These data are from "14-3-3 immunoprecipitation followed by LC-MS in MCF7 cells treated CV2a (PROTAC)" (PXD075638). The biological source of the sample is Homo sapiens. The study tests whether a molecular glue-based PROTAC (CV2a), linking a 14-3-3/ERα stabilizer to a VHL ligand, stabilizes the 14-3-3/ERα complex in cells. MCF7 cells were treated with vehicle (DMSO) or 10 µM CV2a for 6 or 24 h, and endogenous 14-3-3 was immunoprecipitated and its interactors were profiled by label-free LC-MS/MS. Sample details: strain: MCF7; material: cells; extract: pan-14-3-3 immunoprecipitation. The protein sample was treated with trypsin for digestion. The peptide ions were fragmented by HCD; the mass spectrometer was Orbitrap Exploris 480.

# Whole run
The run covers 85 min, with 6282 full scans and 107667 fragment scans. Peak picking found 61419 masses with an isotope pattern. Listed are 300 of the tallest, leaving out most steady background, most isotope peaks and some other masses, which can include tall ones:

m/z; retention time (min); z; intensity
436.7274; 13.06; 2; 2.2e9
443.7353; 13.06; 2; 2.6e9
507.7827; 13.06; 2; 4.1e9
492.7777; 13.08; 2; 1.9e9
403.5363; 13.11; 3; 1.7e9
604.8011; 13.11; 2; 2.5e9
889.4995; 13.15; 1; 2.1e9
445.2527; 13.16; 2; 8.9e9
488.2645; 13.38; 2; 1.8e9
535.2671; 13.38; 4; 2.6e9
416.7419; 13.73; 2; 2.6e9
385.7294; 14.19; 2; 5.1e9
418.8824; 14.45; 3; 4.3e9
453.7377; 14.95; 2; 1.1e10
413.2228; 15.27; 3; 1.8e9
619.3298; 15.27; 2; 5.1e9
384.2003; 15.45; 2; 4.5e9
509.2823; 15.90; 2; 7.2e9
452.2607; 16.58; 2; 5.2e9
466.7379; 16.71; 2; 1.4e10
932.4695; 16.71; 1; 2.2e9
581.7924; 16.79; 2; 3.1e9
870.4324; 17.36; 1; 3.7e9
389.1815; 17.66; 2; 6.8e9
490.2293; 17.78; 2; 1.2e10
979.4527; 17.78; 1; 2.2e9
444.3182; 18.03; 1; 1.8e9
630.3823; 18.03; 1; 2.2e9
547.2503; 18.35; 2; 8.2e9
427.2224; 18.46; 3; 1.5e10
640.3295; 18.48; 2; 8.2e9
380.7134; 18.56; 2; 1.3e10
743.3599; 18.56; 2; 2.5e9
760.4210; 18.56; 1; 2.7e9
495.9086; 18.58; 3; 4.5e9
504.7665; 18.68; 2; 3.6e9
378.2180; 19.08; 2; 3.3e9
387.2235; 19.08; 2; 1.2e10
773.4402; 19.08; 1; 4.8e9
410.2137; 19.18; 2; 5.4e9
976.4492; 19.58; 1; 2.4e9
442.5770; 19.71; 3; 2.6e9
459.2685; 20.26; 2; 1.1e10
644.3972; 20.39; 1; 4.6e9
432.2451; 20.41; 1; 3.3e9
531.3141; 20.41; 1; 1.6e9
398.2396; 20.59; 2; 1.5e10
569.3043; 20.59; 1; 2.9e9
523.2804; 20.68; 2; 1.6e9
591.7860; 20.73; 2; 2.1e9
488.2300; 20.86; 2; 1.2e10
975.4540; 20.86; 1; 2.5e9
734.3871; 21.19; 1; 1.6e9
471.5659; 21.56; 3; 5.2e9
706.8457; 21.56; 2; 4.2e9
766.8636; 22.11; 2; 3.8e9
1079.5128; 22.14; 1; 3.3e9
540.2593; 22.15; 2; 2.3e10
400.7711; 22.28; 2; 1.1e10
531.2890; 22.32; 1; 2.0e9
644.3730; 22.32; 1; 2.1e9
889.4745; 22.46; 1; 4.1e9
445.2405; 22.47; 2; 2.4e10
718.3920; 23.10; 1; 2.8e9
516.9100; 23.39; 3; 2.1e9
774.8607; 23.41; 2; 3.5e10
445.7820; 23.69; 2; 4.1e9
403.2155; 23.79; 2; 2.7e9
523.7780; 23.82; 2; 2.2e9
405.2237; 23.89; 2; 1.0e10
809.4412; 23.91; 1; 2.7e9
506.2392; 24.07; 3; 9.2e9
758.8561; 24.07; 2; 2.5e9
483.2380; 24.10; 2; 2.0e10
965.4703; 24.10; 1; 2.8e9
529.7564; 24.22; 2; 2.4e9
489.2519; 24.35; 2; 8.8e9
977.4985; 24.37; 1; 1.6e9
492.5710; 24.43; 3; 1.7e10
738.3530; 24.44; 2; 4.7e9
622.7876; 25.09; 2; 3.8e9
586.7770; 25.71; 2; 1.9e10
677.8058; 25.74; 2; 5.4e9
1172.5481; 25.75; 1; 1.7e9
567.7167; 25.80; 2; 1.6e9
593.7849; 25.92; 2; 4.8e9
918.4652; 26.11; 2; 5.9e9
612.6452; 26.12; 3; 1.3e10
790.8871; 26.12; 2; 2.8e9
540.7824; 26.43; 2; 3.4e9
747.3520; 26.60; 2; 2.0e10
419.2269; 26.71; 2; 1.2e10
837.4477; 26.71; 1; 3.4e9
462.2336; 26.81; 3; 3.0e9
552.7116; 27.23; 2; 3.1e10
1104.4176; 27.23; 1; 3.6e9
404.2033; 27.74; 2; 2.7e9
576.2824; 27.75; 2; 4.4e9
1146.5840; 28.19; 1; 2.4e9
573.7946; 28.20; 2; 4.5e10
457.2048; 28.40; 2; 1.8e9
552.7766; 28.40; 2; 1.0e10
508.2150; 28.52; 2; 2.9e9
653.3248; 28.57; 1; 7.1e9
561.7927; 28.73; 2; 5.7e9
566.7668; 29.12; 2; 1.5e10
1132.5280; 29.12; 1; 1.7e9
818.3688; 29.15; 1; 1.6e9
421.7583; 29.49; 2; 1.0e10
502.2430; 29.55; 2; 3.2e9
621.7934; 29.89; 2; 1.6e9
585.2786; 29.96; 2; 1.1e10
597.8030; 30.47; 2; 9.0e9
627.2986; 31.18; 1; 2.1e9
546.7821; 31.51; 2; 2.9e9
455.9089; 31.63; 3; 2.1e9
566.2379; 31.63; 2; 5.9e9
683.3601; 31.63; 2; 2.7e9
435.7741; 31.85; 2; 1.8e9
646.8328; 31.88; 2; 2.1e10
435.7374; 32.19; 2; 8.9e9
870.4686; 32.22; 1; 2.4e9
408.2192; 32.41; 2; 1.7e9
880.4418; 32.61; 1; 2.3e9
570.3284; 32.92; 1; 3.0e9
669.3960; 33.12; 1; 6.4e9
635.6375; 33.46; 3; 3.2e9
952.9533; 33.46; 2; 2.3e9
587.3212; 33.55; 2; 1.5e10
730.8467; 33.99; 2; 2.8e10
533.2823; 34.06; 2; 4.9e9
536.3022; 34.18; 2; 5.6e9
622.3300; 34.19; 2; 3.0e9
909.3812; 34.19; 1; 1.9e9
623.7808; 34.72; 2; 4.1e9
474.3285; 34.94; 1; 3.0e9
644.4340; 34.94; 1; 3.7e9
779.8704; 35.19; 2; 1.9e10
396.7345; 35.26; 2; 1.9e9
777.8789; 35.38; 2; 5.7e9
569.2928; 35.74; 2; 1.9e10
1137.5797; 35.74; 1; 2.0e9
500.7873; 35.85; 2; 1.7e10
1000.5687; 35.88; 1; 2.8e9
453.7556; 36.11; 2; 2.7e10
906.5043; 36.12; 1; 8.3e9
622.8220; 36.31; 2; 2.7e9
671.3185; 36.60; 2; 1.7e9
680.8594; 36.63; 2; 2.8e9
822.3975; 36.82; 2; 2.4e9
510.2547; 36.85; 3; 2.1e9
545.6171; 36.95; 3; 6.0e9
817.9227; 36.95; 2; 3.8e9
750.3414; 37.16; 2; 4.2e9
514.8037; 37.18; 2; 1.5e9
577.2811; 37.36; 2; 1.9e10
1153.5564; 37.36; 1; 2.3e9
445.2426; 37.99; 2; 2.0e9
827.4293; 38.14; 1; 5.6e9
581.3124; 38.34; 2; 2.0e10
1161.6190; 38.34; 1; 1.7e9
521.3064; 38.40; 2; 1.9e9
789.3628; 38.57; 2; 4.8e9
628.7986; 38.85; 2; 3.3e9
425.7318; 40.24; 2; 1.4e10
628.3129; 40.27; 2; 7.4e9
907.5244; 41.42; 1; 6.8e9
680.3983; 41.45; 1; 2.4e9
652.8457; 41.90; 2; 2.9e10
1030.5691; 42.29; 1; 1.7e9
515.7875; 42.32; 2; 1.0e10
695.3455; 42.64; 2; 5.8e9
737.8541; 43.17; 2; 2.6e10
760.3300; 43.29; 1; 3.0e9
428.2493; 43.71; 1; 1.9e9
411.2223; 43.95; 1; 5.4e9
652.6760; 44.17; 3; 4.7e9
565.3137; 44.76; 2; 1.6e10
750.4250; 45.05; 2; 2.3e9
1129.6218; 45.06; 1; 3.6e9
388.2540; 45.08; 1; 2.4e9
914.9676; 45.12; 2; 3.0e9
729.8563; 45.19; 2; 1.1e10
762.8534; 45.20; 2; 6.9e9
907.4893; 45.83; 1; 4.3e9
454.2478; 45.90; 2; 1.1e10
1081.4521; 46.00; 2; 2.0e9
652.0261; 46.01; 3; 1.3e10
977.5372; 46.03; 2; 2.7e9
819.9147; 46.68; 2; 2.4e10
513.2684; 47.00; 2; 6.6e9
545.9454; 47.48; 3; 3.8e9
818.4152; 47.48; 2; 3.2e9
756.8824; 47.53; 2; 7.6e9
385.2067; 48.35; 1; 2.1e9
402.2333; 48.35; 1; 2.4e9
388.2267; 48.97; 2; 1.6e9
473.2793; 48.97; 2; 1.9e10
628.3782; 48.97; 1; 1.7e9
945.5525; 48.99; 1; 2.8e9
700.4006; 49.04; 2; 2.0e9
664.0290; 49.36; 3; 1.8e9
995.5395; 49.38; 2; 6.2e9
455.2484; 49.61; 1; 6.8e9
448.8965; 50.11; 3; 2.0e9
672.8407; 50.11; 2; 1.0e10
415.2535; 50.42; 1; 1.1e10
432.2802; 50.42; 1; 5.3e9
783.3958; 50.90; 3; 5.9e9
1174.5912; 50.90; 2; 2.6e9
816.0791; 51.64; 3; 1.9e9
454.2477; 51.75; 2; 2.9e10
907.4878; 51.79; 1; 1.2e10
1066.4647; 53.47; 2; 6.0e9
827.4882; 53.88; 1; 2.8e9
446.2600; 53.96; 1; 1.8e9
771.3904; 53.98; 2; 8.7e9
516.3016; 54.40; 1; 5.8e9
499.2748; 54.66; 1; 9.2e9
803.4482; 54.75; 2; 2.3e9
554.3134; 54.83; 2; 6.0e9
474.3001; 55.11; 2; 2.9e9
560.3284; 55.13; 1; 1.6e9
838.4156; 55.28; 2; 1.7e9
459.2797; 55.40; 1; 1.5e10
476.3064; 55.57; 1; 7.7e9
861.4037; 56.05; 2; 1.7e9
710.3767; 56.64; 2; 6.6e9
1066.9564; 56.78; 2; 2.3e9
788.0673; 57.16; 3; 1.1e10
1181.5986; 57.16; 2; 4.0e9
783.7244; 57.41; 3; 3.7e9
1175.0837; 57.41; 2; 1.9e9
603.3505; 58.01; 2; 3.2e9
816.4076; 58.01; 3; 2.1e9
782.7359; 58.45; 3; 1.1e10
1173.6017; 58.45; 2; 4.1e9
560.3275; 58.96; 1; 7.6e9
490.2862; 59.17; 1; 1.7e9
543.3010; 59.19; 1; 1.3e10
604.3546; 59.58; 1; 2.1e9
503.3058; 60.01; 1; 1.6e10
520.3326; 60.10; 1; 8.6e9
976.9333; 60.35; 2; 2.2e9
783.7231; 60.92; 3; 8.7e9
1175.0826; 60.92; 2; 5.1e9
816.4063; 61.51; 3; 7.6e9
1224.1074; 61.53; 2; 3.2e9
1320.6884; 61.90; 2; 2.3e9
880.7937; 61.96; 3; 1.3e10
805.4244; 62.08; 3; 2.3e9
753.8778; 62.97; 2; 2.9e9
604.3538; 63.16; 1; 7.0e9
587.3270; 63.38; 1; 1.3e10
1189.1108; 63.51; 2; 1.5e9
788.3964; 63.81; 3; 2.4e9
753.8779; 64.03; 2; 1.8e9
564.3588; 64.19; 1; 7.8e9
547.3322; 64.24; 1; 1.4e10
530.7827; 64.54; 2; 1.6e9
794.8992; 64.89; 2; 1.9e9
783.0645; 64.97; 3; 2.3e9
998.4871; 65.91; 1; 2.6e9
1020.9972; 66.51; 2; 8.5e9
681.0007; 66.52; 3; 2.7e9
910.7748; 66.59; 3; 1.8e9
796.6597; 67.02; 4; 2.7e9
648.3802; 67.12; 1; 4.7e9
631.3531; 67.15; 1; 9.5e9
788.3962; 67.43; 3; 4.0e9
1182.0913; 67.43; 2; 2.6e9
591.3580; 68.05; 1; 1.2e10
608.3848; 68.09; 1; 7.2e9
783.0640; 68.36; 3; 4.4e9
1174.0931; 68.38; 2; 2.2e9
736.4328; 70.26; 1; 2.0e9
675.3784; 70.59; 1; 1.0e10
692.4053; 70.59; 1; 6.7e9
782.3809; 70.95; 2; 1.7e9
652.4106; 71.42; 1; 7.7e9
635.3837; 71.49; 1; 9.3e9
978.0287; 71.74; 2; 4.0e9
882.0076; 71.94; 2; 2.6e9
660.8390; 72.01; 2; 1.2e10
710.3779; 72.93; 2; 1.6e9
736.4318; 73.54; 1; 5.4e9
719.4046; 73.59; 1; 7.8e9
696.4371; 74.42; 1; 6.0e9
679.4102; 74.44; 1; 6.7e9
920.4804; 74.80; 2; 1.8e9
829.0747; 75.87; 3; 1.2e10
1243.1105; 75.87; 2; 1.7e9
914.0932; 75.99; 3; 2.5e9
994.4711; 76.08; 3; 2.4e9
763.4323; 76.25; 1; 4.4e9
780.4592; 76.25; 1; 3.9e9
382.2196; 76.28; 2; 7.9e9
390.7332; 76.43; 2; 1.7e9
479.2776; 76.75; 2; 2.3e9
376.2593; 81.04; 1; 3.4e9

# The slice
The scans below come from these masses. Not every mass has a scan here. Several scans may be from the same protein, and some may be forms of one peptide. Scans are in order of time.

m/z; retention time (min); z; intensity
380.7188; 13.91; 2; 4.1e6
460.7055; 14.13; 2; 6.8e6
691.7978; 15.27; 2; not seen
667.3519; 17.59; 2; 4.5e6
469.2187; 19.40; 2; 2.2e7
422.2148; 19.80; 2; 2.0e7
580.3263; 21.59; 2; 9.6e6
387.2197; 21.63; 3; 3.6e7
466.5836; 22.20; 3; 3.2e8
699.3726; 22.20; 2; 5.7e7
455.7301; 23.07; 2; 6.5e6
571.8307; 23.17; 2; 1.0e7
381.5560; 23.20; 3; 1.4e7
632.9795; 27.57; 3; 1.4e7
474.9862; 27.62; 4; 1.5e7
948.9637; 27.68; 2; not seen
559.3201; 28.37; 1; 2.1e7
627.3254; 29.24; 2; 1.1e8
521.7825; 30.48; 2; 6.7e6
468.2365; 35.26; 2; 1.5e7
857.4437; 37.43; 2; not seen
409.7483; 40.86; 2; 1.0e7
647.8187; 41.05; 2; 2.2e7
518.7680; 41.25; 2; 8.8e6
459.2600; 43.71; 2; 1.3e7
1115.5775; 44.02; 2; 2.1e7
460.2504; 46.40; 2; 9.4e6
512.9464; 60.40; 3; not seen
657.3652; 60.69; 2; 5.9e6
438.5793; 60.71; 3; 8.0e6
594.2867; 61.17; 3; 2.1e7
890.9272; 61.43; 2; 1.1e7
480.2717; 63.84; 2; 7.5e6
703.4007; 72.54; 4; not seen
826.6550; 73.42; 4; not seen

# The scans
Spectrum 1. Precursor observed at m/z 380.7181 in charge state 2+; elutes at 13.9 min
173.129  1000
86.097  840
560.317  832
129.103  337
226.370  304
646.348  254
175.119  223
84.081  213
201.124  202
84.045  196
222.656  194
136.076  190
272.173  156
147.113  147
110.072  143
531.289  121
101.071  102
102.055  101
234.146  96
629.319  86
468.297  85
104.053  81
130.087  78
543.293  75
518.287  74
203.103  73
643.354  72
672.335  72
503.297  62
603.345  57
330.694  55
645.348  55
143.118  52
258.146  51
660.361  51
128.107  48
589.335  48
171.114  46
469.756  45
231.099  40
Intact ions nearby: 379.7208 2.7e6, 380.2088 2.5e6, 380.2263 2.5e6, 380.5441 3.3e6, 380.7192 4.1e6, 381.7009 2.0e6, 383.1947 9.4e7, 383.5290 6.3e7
Annotated peaks: 175.119 = y1 | 503.297 = y4 | 560.317 = y5 | 201.124 = b2 | 258.146 = b3 | 543.293 = y5-NH3 | 173.129 = a2 | 143.118 = internal GL-CO | 171.114 = internal GL | 84.045 = imm(Q-NH3) | 86.097 = imm(L/I) | 101.071 = imm(Q)
Top hit: TVGLQSR
ID confidence: 30%
Could also be: nothing close
Protein: Very-long-chain 3-oxoacyl-CoA reductase (HSD17B12, Q53GQ0), if the peptide is right

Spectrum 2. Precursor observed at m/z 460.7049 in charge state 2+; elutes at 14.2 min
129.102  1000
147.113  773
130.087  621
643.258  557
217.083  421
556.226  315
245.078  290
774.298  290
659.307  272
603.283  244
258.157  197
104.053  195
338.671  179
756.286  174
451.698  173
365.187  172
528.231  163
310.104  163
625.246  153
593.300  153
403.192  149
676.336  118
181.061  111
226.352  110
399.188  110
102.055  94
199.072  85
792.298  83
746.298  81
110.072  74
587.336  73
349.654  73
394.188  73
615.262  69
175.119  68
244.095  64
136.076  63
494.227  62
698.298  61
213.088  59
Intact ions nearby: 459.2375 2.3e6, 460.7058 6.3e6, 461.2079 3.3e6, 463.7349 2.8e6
Annotated peaks: 147.113 = y1 | 365.187 = y3 | 494.227 = y4 | 556.226 = b5 | 643.258 = b6 | 774.298 = b7 | 129.102 = y1-H2O | 130.087 = y1-NH3 | 676.336 = y6-H2O | 338.671 = y6-H2O 2+ | 625.246 = b6-H2O | 756.286 = b7-H2O | 199.072 = a2 | 528.231 = a5 | 615.262 = a6 | 451.698 = parent-H2O 2+ | 217.083 = internal ES | 102.055 = imm(E) | 104.053 = imm(M)
Top hit: [Gln->pyro-Glu]-QDSLESMK
ID confidence: 90%
Could also be: nothing close
Protein: Desmoplakin (DSP, P15924)

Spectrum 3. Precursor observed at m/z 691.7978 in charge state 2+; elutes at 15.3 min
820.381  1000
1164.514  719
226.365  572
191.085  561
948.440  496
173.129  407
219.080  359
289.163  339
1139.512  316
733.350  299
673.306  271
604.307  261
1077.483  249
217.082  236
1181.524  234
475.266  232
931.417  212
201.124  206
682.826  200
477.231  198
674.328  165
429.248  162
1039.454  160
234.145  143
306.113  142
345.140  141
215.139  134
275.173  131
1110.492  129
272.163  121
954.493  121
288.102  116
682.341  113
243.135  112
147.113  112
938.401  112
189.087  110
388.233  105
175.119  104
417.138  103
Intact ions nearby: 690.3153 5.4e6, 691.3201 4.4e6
Annotated peaks: 175.119 = y1 | 289.163 = y3 | 388.233 = y4 | 475.266 = y5 | 604.307 = y6 | 733.350 = y7 | 820.381 = y8 | 948.440 = y9 | 1077.483 = y10 | 1164.514 = y11 | 219.080 = b2 | 306.113 = b3 | 931.417 = y9-NH3 | 288.102 = b3-H2O | 191.085 = a2 | 189.087 = internal SE-CO | 217.082 = internal SE | 345.140 = internal SEQ
Top hit: SMSEQSEESVGGR
ID confidence: 99%
Could also be: nothing close
Protein: LIM domain and actin-binding protein 1 (LIMA1, Q9UHB6)

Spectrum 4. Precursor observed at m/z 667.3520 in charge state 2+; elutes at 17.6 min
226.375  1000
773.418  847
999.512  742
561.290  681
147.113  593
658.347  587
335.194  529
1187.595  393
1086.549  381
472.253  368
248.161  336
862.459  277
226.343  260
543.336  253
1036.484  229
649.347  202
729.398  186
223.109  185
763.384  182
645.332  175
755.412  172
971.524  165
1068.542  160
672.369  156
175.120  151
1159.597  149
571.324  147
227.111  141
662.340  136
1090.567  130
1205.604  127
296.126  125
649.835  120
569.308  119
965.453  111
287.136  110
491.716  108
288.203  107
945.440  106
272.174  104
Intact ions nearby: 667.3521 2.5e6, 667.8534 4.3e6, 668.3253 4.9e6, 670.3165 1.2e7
Annotated peaks: 147.113 = y1 | 248.161 = y2 | 335.194 = y3 | 561.290 = y5 | 662.340 = y6 | 763.384 = y7 | 862.459 = y8 | 1090.567 = y10 | 472.253 = b4 | 571.324 = b5 | 672.369 = b6 | 773.418 = b7 | 999.512 = b9 | 1086.549 = b10 | 1187.595 = b11 | 227.111 = b2-NH3 | 755.412 = b7-H2O | 1068.542 = b10-H2O | 971.524 = a9 | 1159.597 = a11 | 658.347 = parent-H2O 2+
Top hit: SRLDVTTPESTK
ID confidence: 99%
Could also be: nothing close
Protein: a variant or close relative of Protein spire homolog 1 (SPIRE1, Q08AE8)

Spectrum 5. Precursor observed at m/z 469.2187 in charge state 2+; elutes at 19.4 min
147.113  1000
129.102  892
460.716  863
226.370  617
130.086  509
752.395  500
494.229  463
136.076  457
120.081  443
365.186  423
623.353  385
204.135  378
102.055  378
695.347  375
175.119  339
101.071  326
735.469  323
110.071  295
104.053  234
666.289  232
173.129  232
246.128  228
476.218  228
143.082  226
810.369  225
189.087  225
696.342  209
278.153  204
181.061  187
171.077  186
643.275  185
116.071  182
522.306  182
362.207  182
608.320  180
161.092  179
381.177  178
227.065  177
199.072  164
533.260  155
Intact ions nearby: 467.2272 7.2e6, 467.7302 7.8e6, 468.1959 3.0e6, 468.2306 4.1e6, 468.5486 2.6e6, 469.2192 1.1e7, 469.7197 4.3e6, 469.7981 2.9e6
Relative to scan 2, the neutral mass is about 17.03 Da heavier. The peaks in common include scan 2's y1, y3 and y4.
Annotated peaks: 147.113 = y1 | 278.153 = y2 | 365.186 = y3 | 494.229 = y4 | 129.102 = y1-H2O | 130.086 = y1-NH3 | 476.218 = y4-H2O | 227.065 = b2-NH3 | 101.071 = a1 | 102.055 = imm(E) | 104.053 = imm(M)
Top hit: QDSLESMK
ID confidence: 99%
Could also be: nothing close
Protein: Desmoplakin (DSP, P15924)

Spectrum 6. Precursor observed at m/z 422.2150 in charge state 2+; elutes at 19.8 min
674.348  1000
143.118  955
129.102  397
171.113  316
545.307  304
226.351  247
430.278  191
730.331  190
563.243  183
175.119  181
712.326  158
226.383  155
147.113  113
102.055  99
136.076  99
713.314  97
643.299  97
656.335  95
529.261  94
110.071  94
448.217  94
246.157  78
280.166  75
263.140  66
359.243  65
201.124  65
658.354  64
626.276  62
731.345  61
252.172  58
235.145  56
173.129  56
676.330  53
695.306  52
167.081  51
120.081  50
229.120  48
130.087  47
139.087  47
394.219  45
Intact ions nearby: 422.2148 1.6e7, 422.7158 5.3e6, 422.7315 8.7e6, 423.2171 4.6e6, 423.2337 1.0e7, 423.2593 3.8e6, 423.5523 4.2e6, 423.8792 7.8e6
Annotated peaks: nothing assigned
Top hit: no peptide assigned

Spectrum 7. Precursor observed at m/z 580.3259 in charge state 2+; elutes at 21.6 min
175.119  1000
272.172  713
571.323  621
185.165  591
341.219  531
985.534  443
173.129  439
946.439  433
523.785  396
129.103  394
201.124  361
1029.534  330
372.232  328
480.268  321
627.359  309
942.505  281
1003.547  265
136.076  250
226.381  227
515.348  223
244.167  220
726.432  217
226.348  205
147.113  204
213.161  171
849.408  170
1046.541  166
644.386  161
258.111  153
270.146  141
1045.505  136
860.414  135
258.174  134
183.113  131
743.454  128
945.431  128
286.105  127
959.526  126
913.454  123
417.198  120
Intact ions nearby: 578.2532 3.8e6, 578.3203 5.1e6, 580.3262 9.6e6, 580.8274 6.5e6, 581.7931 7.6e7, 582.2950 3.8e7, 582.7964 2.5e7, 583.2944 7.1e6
Annotated peaks: 175.119 = y1 | 515.348 = y4 | 644.386 = y5 | 743.454 = y6 | 372.232 = y6 2+ | 959.526 = y8 | 480.268 = y8 2+ | 523.785 = y9 2+ | 201.124 = b2 | 417.198 = b4 | 985.534 = b9 | 627.359 = y5-NH3 | 726.432 = y6-NH3 | 942.505 = y8-NH3 | 1029.534 = y9-NH3 | 183.113 = b2-H2O | 270.146 = b3-H2O | 173.129 = a2 | 571.323 = parent-H2O 2+
Top hit: LSSEVEALRR
ID confidence: 99%
Could also be: nothing close
Protein: Desmoplakin (DSP, P15924)

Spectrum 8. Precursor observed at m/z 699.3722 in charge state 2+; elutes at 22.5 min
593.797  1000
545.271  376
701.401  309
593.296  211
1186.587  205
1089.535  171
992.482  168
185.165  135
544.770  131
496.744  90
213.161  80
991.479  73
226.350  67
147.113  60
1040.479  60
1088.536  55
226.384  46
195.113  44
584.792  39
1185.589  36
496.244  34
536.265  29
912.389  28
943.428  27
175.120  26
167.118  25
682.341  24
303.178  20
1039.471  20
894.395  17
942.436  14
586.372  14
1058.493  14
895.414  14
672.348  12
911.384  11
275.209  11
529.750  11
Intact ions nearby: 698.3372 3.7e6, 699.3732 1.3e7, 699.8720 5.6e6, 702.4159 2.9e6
Annotated peaks: 147.113 = y1 | 275.209 = y2 | 991.479 = y8 | 496.244 = y8 2+ | 1088.536 = y9 | 544.770 = y9 2+ | 1185.589 = y10 | 593.296 = y10 2+ | 213.161 = b2 | 185.165 = a2
Top hit: VLPPPEEEMTKK
ID confidence: 90%
Could also be: nothing close

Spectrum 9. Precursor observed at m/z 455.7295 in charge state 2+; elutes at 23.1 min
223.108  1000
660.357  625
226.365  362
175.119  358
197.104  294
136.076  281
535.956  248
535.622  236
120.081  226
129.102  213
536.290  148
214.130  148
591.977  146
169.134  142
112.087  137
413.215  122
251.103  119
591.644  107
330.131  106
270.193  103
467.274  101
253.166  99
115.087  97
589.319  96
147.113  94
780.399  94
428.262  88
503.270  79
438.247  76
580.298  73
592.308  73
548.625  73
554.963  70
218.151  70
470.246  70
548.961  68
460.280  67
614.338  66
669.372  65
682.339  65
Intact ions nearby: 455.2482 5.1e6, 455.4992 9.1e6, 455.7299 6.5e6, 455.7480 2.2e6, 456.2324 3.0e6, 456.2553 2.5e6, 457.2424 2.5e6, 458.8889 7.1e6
Annotated peaks: 147.113 = y1 | 218.151 = y2 | 460.280 = y4 | 589.319 = y5 | 660.357 = y6 | 251.103 = b2 | 129.102 = y1-H2O | 223.108 = a2 | 330.131 = internal AEE | 136.076 = imm(Y)
Top hit: SYAEELAK
ID confidence: 99%
Could also be: nothing close
Protein: Very-long-chain 3-oxoacyl-CoA reductase (HSD17B12, Q53GQ0)

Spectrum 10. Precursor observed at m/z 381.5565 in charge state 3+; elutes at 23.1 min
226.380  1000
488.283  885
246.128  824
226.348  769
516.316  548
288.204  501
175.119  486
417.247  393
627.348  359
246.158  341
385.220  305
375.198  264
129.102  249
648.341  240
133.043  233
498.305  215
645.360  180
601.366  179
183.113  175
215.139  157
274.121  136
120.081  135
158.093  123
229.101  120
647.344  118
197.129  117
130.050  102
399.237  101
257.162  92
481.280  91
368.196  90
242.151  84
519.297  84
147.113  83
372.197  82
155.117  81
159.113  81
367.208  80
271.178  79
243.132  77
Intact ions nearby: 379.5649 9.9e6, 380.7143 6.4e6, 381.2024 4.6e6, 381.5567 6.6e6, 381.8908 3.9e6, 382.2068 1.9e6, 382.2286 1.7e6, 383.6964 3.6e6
Annotated peaks: 175.119 = y1 | 288.204 = y2 | 417.247 = y3 | 516.316 = y4 | 645.360 = y5 | 257.162 = b2 | 385.220 = b3 | 498.305 = b4 | 627.348 = b5 | 158.093 = y1-NH3 | 271.178 = y2-NH3 | 399.237 = y3-H2O | 120.081 = b2-H2O 2+ | 367.208 = b3-H2O | 368.196 = b3-NH3 | 481.280 = b4-NH3
Top hit: KQQLEVELR
ID confidence: 99%
Could also be: nothing close
Protein: Desmoplakin (DSP, P15924)

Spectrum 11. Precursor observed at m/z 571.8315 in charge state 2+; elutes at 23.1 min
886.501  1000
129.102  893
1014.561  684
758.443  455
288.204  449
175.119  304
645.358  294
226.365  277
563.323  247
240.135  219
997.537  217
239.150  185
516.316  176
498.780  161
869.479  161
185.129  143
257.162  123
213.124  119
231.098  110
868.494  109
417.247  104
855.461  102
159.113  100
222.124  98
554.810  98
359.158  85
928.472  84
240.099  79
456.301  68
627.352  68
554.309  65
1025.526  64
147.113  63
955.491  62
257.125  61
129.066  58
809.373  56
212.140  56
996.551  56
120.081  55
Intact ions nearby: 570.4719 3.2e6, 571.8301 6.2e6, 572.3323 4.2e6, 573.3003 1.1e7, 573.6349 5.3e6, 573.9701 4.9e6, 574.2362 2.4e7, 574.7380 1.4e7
Same neutral mass as scan 10, at another charge and at about the same time. The peaks in common include scan 10's b2, b5, y1, y2, y3, y4 and y5.
Annotated peaks: 175.119 = y1 | 288.204 = y2 | 417.247 = y3 | 516.316 = y4 | 645.358 = y5 | 758.443 = y6 | 886.501 = y7 | 1014.561 = y8 | 257.162 = b2 | 627.352 = b5 | 855.461 = b7 | 868.494 = y7-H2O | 869.479 = y7-NH3 | 996.551 = y8-H2O | 997.537 = y8-NH3 | 498.780 = y8-H2O 2+ | 239.150 = b2-H2O | 240.135 = b2-NH3 | 563.323 = parent-NH3 2+ | 257.125 = internal QQ
Top hit: KQQLEVELR
ID confidence: 99%
Could also be: nothing close
Protein: Desmoplakin (DSP, P15924)

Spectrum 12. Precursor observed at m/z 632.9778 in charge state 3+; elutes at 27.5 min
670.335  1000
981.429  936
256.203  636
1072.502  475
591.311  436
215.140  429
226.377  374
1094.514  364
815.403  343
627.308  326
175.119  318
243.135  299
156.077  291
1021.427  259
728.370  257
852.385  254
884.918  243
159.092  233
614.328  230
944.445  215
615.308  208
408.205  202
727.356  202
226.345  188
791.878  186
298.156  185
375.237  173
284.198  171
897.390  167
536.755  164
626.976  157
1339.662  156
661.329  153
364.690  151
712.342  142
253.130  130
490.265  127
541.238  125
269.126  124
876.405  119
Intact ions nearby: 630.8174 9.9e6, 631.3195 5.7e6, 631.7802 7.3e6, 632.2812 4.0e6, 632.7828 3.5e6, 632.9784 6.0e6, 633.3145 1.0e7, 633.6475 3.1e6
Annotated peaks: 175.119 = y1 | 375.237 = y3 | 490.265 = y4 | 591.311 = y5 | 728.370 = y6 | 364.690 = y6 2+ | 815.403 = y7 | 408.205 = y7 2+ | 944.445 = y8 | 1072.502 = y10 | 536.755 = y10 2+ | 1339.662 = y13 | 670.335 = y13 2+ | 727.356 = y14 2+ | 791.878 = y15 2+ | 884.918 = y16 2+ | 712.342 = b6 | 661.329 = y13-H2O 2+ | 876.405 = y16-NH3 2+ | 298.156 = b2-NH3 | 541.238 = b4-NH3 | 626.976 = parent-H2O 3+ | 627.308 = parent-NH3 3+ | 269.126 = internal NPG | 159.092 = imm(W)
Top hit: KWENPGLGAESHTDSLR
ID confidence: 99%
Could also be: nothing close
Protein: LIM domain and actin-binding protein 1 (LIMA1, Q9UHB6)

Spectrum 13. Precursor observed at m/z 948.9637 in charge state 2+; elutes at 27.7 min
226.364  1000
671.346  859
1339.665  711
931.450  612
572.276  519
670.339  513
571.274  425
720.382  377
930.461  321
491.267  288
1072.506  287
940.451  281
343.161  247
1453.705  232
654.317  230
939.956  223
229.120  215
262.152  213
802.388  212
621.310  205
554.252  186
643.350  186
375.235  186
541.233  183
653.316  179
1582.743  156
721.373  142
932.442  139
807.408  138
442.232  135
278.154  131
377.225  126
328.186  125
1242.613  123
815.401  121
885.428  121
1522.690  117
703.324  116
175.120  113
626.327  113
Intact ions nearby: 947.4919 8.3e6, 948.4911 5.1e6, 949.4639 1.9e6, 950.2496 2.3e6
The same neutral mass as scan 12, in a different charge state and at about the same time. Shared peaks include that scan's y1, y3, y7, y10, y13 and y13 2+.
Annotated peaks: 175.120 = y1 | 375.235 = y3 | 815.401 = y7 | 1072.506 = y10 | 1242.613 = y12 | 1339.665 = y13 | 670.339 = y13 2+ | 1453.705 = y14 | 1582.743 = y15 | 1522.690 = b14 | 807.408 = b7-H2O | 939.956 = parent-H2O 2+ | 940.451 = parent-NH3 2+
Top hit: KWENPGLGAESHTDSLR
ID confidence: 99%
Could also be: nothing close
Protein: LIM domain and actin-binding protein 1 (LIMA1, Q9UHB6)

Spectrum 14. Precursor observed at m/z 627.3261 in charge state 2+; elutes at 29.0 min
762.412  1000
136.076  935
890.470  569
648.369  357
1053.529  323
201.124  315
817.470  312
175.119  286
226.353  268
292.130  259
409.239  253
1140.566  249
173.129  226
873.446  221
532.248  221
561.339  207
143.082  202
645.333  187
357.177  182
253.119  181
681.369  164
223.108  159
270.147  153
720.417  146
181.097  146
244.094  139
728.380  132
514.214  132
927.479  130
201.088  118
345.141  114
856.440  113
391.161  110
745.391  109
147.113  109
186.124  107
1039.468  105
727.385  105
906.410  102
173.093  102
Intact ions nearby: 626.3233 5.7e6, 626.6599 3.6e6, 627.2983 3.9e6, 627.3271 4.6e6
Annotated peaks: 175.119 = y1 | 561.339 = y5 | 648.369 = y6 | 762.412 = y7 | 890.470 = y8 | 1053.529 = y9 | 1140.566 = y10 | 201.124 = b2 | 745.391 = y7-NH3 | 873.446 = y8-NH3 | 173.129 = a2 | 292.130 = internal YQ | 136.076 = imm(Y)
Top hit: LSYQNSSSIVR
ID confidence: 99%
Could also be: nothing close
Protein: C-myc promoter-binding protein (DENND4A, Q7Z401)

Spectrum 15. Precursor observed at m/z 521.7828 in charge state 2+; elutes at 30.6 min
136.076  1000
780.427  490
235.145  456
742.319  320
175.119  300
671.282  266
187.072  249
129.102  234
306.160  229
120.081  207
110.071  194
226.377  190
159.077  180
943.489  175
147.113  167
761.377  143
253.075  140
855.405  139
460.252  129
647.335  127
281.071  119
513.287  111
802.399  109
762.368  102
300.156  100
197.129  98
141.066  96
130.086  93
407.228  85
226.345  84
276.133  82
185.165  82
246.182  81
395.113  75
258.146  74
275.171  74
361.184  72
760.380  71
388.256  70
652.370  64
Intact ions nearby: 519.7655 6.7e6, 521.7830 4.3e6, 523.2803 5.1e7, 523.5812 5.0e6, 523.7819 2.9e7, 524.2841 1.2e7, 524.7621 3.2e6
Annotated peaks: 147.113 = y1 | 275.171 = y2 | 388.256 = y3 | 652.370 = y5 | 780.427 = y7 | 943.489 = y8 | 129.102 = y1-H2O | 130.086 = y1-NH3 | 258.146 = y2-NH3 | 235.145 = a2 | 136.076 = imm(Y)
Top hit: VYGATYLQK
ID confidence: 99%
Could also be: nothing close
Protein: Neurofibromin (NF1, P21359)

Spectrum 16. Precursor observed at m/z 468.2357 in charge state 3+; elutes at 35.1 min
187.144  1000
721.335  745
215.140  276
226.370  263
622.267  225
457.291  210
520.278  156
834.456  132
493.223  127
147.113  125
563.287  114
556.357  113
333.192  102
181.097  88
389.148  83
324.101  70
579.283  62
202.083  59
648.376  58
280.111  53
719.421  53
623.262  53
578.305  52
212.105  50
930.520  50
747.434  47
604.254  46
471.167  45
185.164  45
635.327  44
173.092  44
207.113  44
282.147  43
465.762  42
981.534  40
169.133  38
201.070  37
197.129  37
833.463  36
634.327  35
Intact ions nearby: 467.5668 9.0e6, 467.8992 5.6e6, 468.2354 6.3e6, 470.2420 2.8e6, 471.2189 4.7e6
Annotated peaks: 147.113 = y1 | 520.278 = y4 | 648.376 = y5 | 747.434 = y6 | 834.456 = y7 | 981.534 = y8 | 578.305 = y10 2+ | 635.327 = y11 2+
Top hit: MNSSFSVKPFEK at M+2
ID confidence: 90%
Could also be: nothing close
Protein: C-myc promoter-binding protein (DENND4A, Q7Z401)

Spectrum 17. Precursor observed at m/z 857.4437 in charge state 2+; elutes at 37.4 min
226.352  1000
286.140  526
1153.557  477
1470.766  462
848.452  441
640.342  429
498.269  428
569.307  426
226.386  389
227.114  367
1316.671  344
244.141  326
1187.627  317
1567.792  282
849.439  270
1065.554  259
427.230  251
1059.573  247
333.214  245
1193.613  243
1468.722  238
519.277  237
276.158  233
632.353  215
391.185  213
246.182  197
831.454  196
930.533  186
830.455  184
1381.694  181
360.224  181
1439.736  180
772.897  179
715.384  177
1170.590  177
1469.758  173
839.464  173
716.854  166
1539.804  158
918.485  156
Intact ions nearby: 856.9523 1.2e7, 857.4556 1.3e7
Annotated peaks: nothing assigned
Top hit: not identified

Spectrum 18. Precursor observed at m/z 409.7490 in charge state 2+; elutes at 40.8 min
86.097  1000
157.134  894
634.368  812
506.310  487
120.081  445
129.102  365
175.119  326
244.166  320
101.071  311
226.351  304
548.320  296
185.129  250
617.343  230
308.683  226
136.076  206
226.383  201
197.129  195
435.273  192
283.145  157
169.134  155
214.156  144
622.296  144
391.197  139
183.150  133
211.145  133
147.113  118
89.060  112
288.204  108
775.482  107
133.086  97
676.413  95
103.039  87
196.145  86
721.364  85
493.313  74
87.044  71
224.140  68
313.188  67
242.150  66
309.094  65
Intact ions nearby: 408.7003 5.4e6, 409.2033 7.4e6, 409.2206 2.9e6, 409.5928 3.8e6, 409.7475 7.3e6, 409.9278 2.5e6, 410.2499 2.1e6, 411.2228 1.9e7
Annotated peaks: 175.119 = y1 | 288.204 = y2 | 435.273 = y3 | 506.310 = y4 | 634.368 = y5 | 185.129 = b2 | 313.188 = b3 | 617.343 = y5-NH3 | 157.134 = a2 | 214.156 = internal LQ-CO | 242.150 = internal LQ | 86.097 = imm(L/I) | 101.071 = imm(Q) | 120.081 = imm(F)
Top hit: ALQAFLR
ID confidence: 99%
Could also be: nothing close
Protein: C-myc promoter-binding protein (DENND4A, Q7Z401)

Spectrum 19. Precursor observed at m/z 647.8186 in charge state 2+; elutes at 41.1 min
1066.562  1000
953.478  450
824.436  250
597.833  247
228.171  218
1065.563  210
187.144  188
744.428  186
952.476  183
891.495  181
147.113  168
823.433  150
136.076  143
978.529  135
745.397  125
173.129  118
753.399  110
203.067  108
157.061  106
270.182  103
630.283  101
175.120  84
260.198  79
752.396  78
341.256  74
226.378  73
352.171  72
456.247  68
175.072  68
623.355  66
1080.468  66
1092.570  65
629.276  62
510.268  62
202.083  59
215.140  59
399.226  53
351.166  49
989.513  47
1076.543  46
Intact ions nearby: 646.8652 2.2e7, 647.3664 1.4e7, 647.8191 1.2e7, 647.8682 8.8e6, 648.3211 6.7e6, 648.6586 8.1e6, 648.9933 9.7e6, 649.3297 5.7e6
Annotated peaks: 147.113 = y1 | 260.198 = y2 | 744.428 = y6 | 891.495 = y7 | 978.529 = y8 | 1092.570 = y9 | 203.067 = b2 | 175.072 = a2
Top hit: SDNSFNQELLK
ID confidence: 99%
Could also be: nothing close
Protein: C-myc promoter-binding protein (DENND4A, Q7Z401)
Probable co-eluting peptide: VKLEAEIATYR, charge 2, m/z 646.86; its peaks: 175.120 = y1 | 228.171 = b2 | 341.256 = b3 | 510.268 = y4 | 623.355 = y5 | 752.396 = y6 | 823.433 = y7 | 952.476 = y8 | 1065.563 = y9

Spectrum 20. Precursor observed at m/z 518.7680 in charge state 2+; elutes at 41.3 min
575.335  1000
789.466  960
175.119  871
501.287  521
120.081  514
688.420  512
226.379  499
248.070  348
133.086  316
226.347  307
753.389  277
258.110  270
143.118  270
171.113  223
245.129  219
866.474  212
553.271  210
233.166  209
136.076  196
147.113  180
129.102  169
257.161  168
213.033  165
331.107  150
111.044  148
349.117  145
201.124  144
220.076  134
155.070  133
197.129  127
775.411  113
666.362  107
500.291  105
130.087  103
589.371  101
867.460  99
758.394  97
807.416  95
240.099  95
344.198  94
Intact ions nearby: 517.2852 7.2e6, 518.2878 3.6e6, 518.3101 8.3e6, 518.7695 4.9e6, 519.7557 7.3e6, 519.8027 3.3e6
Annotated peaks: 175.119 = y1 | 575.335 = y5 | 688.420 = y6 | 789.466 = y7 | 248.070 = b2 | 349.117 = b3 | 501.287 = y4-NH3 | 331.107 = b3-H2O | 220.076 = a2 | 143.118 = internal IG-CO | 171.113 = internal IG
Top hit: SC[Carbamidomethyl]TIGMVLR
ID confidence: 99%
Could also be: nothing close
Protein: Protein phosphatase Slingshot homolog 1 (SSH1, Q8WYL5)

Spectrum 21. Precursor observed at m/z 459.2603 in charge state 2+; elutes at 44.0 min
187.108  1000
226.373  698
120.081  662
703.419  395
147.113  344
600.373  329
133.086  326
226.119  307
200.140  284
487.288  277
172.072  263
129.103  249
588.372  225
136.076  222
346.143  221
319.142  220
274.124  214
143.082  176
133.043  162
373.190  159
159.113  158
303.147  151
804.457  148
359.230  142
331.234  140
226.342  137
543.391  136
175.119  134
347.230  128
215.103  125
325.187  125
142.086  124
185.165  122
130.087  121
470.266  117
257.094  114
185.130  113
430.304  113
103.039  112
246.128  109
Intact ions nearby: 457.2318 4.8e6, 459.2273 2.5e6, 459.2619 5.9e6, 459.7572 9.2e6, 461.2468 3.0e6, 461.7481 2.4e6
Annotated peaks: 147.113 = y1 | 331.234 = y3 | 430.304 = y4 | 543.391 = y5 | 703.419 = y6 | 215.103 = b2 | 129.103 = y1-H2O | 130.087 = y1-NH3 | 200.140 = y2-H2O | 187.108 = a2 | 373.190 = internal VC[Carbamidomethyl]I | 133.043 = imm(C(cam))
Top hit: DVC[Carbamidomethyl]IVLAK
ID confidence: 99%
Could also be: nothing close
Protein: Charged multivesicular body protein 3 (CHMP3, Q9Y3E7)

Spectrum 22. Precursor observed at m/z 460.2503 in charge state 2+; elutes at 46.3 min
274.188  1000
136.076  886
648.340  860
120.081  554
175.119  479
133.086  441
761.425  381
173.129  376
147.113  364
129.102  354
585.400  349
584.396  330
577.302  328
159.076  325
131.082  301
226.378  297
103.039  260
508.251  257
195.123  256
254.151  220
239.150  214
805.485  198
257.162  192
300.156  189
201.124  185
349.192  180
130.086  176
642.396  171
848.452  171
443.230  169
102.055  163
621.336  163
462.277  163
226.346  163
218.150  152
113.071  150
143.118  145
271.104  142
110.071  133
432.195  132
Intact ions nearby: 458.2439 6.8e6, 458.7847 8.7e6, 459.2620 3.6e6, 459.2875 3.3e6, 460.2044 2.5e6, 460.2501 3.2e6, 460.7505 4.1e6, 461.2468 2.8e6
Annotated peaks: 147.113 = y1 | 218.150 = y2 | 349.192 = y3 | 462.277 = y4 | 577.302 = y5 | 648.340 = y6 | 761.425 = y7 | 848.452 = y8 | 159.076 = b2 | 129.102 = y1-H2O | 130.086 = y1-NH3 | 201.124 = y2-NH3 | 254.151 = b3-H2O | 131.082 = a2 | 300.156 = internal LAD
Top hit: ASLADIMAK
ID confidence: 99%
Could also be: nothing close
Protein: Large ribosomal subunit protein eL24 (RPL24, P83731)

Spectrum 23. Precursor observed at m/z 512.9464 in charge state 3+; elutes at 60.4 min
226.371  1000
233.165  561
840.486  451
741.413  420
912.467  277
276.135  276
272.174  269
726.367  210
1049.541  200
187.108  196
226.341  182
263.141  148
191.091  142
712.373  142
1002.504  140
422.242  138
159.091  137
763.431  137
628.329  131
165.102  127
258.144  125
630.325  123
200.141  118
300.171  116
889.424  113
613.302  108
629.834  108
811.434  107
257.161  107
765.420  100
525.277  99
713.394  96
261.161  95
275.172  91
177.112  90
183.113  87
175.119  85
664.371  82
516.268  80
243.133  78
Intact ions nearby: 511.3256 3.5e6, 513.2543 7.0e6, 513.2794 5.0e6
Annotated peaks: 275.172 = y2 | 422.242 = y3 | 664.371 = y5 | 811.434 = y6 | 1049.541 = y8 | 525.277 = y8 2+ | 712.373 = y11 2+ | 261.161 = b2 | 1002.504 = b8 | 257.161 = y2-H2O | 258.144 = y2-NH3 | 516.268 = y8-H2O 2+ | 629.834 = y10-H2O 2+ | 630.325 = y10-NH3 2+ | 233.165 = a2
Top hit: LFQVHTFEIFQK
ID confidence: 99%
Could also be: nothing close
Protein: Transmembrane and coiled-coil domain-containing protein 3 (TMCO3, Q6UWJ1)

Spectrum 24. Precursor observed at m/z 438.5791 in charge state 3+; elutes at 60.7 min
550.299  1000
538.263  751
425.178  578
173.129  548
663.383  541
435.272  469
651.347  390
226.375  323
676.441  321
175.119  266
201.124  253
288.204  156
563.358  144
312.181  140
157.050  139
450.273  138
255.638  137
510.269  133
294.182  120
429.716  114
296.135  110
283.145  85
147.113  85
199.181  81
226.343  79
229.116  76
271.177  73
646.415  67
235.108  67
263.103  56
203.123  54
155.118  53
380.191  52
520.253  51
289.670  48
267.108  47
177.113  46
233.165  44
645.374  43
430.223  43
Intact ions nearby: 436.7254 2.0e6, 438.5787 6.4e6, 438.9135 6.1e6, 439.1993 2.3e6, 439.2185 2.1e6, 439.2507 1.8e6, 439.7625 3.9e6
Annotated peaks: 175.119 = y1 | 288.204 = y2 | 435.272 = y3 | 550.299 = y4 | 663.383 = y5 | 296.135 = b3 | 425.178 = b4 | 538.263 = b5 | 651.347 = b6 | 271.177 = y2-NH3 | 645.374 = y5-H2O | 520.253 = b5-H2O | 510.269 = a5 | 201.124 = internal LD-CO | 229.116 = internal LD | 235.108 = internal DF-CO | 263.103 = internal DF | 267.108 = internal HE | 380.191 = internal HEI
Top hit: SAHEIILDFIR
ID confidence: 99%
Could also be: nothing close
Protein: Protein spire homolog 1 (SPIRE1, Q08AE8)

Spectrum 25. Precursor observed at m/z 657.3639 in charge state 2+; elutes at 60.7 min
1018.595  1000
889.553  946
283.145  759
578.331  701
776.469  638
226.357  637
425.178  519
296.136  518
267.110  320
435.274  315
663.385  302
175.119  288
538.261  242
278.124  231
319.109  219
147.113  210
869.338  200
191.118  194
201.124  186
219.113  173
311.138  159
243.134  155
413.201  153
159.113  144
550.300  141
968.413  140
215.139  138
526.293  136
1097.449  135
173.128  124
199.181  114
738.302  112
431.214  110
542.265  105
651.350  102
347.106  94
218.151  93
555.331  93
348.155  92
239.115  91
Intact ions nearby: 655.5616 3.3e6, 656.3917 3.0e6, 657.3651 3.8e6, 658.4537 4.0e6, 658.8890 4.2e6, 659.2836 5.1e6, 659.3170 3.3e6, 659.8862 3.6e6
The same neutral mass as scan 24, in a different charge state and at about the same time. The peaks in common include scan 24's b3, b4, b5, b6, y1, y3, y4 and y5.
Annotated peaks: 175.119 = y1 | 435.274 = y3 | 550.300 = y4 | 663.385 = y5 | 776.469 = y6 | 889.553 = y7 | 1018.595 = y8 | 578.331 = y9 2+ | 296.136 = b3 | 425.178 = b4 | 538.261 = b5 | 651.350 = b6 | 278.124 = b3-H2O | 215.139 = internal EI-CO | 239.115 = internal HE-CO | 243.134 = internal EI | 267.110 = internal HE
Top hit: SAHEIILDFIR
ID confidence: 99%
Could also be: nothing close
Protein: Protein spire homolog 1 (SPIRE1, Q08AE8)

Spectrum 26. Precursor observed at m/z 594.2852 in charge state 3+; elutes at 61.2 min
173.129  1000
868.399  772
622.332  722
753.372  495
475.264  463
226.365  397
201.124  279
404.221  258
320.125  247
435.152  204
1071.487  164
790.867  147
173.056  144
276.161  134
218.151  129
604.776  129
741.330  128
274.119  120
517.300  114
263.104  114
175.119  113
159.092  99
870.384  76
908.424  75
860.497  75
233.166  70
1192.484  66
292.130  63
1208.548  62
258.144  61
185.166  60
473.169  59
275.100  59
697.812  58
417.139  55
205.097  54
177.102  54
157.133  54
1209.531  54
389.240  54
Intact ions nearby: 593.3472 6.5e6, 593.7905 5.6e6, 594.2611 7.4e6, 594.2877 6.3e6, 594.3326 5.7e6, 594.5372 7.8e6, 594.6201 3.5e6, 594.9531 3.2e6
Annotated peaks: 389.240 = y3 | 908.424 = y7 | 1071.487 = y8 | 1208.548 = y9 | 604.776 = y9 2+ | 697.812 = y10 2+ | 741.330 = y11 2+ | 790.867 = y12 2+ | 201.124 = b2 | 258.144 = y2-H2O | 173.129 = a2 | 159.092 = imm(W)
Top hit: SLVSWHYC[Carbamidomethyl]MIDIEK
ID confidence: 99%
Could also be: nothing close
Protein: Desmoplakin (DSP, P15924)
Probable co-eluting peptide: DGFDMFAQTR, charge 2, m/z 594.26; its peaks: 173.056 = b2 | 175.119 = y1 | 320.125 = b3 | 435.152 = b4 | 475.264 = y4 | 622.332 = y5 | 753.372 = y6 | 868.399 = y7

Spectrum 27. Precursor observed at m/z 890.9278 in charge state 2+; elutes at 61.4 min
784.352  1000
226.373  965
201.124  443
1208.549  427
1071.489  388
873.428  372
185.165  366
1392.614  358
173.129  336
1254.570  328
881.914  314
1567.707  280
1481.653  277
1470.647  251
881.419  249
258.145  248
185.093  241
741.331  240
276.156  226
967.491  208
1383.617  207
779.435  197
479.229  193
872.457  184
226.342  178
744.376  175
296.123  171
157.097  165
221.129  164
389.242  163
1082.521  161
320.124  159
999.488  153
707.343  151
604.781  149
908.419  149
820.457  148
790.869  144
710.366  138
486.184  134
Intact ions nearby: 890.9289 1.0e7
The same neutral mass as scan 26, in a different charge state and at about the same time. The peaks in common include scan 26's b2, y3, y7, y8, y9, y9 2+, y11 2+ and y12 2+.
Annotated peaks: 276.156 = y2 | 389.242 = y3 | 908.419 = y7 | 1071.489 = y8 | 1208.549 = y9 | 604.781 = y9 2+ | 1481.653 = y11 | 741.331 = y11 2+ | 790.869 = y12 2+ | 201.124 = b2 | 710.366 = b6 | 873.428 = b7 | 1392.614 = b11 | 258.145 = y2-H2O | 173.129 = a2 | 881.914 = parent-H2O 2+
Top hit: SLVSWHYC[Carbamidomethyl]MIDIEK
ID confidence: 99%
Could also be: nothing close
Protein: Desmoplakin (DSP, P15924)
Probable co-eluting peptide: VLPSEGDDFLEVNSMK, charge 2, m/z 890.43; its peaks: 479.229 = y4 | 707.343 = y6 | 967.491 = y8 | 1082.521 = y9 | 1254.570 = y11 | 1383.617 = y12 | 1470.647 = y13 | 1567.707 = y14

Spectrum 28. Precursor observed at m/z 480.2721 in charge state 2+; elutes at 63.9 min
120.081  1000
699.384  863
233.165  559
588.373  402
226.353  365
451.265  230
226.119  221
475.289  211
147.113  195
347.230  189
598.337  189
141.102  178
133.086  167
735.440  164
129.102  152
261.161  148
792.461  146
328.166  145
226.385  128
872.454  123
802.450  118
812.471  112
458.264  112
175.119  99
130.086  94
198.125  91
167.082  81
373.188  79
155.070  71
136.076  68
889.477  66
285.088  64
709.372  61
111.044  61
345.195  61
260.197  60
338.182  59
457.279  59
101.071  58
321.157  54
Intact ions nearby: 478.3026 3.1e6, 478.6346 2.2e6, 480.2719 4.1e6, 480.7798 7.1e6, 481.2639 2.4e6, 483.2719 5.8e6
Annotated peaks: 175.119 = y1 | 338.182 = y2 | 451.265 = y3 | 598.337 = y4 | 699.384 = y5 | 812.471 = y6 | 261.161 = b2 | 321.157 = y2-NH3 | 233.165 = a2 | 475.289 = internal LTFL | 120.081 = imm(F) | 136.076 = imm(Y)
Top hit: FLTFLYR
ID confidence: 99%
Could also be: nothing close
Protein: C-myc promoter-binding protein (DENND4A, Q7Z401) (or a close relative)

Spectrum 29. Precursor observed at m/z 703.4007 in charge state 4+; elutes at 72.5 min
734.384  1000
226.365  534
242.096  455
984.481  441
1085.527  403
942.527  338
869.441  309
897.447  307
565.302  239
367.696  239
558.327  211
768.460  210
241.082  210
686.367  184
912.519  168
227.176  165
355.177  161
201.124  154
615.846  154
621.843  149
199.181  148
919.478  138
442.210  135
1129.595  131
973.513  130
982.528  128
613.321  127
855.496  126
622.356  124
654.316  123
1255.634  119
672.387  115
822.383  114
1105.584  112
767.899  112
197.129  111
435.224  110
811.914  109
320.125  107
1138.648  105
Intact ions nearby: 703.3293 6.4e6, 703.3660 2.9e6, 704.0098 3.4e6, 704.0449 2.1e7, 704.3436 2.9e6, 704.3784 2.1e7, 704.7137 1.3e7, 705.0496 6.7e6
Annotated peaks: 558.327 = y6 | 768.460 = y8 | 855.496 = y9 | 942.527 = y10 | 1138.648 = y12 | 621.843 = y24 4+ | 227.176 = b2 | 615.846 = b11 2+ | 672.387 = b12 2+ | 199.181 = a2
Top hit: ILVQLSPHDNLILSQPVSSPLPLSGGK at M+1
ID confidence: 85%
Could also be: nothing close
Protein: C-myc promoter-binding protein (DENND4A, Q7Z401)

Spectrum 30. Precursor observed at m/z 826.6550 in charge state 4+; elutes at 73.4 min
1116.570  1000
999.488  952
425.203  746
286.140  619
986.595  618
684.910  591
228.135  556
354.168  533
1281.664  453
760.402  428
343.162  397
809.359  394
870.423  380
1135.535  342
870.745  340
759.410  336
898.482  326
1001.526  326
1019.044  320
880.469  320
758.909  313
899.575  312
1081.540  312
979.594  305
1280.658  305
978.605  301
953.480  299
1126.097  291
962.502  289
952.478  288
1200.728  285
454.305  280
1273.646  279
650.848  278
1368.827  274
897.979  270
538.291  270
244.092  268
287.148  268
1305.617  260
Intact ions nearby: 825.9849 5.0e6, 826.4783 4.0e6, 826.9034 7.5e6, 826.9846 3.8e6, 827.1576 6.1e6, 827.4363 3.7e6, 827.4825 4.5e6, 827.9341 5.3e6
Annotated peaks: 870.423 = y23 3+ | 952.478 = y25 3+ | 286.140 = b3 | 1280.658 = b23 2+
Top hit: VADYFVVAGLTDVSKPLEEEIHFNDAC[Carbamidomethyl]HK
ID confidence: 60%
Could also be: nothing close
Protein: C-myc promoter-binding protein (DENND4A, Q7Z401), if the peptide is right

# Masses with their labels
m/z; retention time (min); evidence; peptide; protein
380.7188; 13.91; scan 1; TVGLQSR (only a guess); HSD17B12, if the peptide is right
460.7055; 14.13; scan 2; [Gln->pyro-Glu]-QDSLESMK; DSP
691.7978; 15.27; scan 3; SMSEQSEESVGGR; LIMA1
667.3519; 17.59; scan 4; SRLDVTTPESTK; a variant or close relative of SPIRE1
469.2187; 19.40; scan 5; QDSLESMK; DSP
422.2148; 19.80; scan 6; unknown; -
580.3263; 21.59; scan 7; LSSEVEALRR; DSP
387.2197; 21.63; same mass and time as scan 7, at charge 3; LSSEVEALRR; DSP
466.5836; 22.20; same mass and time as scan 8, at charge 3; VLPPPEEEMTKK; -
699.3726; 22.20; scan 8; VLPPPEEEMTKK; -
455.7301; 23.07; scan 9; SYAEELAK; HSD17B12
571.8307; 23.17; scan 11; KQQLEVELR; DSP
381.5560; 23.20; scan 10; KQQLEVELR; DSP
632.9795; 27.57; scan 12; KWENPGLGAESHTDSLR; LIMA1
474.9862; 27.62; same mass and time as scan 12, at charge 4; KWENPGLGAESHTDSLR; LIMA1
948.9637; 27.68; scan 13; KWENPGLGAESHTDSLR; LIMA1
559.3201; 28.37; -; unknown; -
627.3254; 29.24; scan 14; LSYQNSSSIVR; DENND4A
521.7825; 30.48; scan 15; VYGATYLQK; NF1
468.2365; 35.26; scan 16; MNSSFSVKPFEK at M+2; DENND4A
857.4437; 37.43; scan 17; unknown; -
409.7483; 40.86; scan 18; ALQAFLR; DENND4A
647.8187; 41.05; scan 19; SDNSFNQELLK; DENND4A
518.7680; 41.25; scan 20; SC[Carbamidomethyl]TIGMVLR; SSH1
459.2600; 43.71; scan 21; DVC[Carbamidomethyl]IVLAK; CHMP3
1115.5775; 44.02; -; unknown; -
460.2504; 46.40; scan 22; ASLADIMAK; RPL24
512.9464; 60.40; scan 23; LFQVHTFEIFQK; TMCO3
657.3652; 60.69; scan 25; SAHEIILDFIR; SPIRE1
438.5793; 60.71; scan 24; SAHEIILDFIR; SPIRE1
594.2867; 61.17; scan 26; SLVSWHYC[Carbamidomethyl]MIDIEK; DSP
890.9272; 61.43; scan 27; SLVSWHYC[Carbamidomethyl]MIDIEK; DSP
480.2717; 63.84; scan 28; FLTFLYR; DENND4A (or a close relative)
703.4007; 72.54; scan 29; ILVQLSPHDNLILSQPVSSPLPLSGGK at M+1; DENND4A
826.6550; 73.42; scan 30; VADYFVVAGLTDVSKPLEEEIHFNDAC[Carbamidomethyl]HK (uncertain); DENND4A, if the peptide is right

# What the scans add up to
- Scans 2, 5, 7, 10, 11, 26 and 27: 4 peptides of Desmoplakin (DSP, P15924). These scans cover residues 546-559, 909-916, 1444-1452 and 1657-1666 of its 2871 residues.
- Scans 3, 12 and 13: 2 peptides of LIM domain and actin-binding protein 1 (LIMA1, Q9UHB6). These scans cover residues 75-91 and 617-629 of its 759 residues.
- Scans 4, 24 and 25: 2 peptides of Protein spire homolog 1 (SPIRE1, Q08AE8) or of its close relatives.
- Scans 14, 16, 18, 19, 28 and 29: 6 peptides of C-myc promoter-binding protein (DENND4A, Q7Z401). These scans cover residues 328-334, 366-392, 600-606, 956-966, 1149-1160 and 1755-1765 of its 1863 residues. 1 of the peptides could also come from a close relative. Scan 30 may belong here too.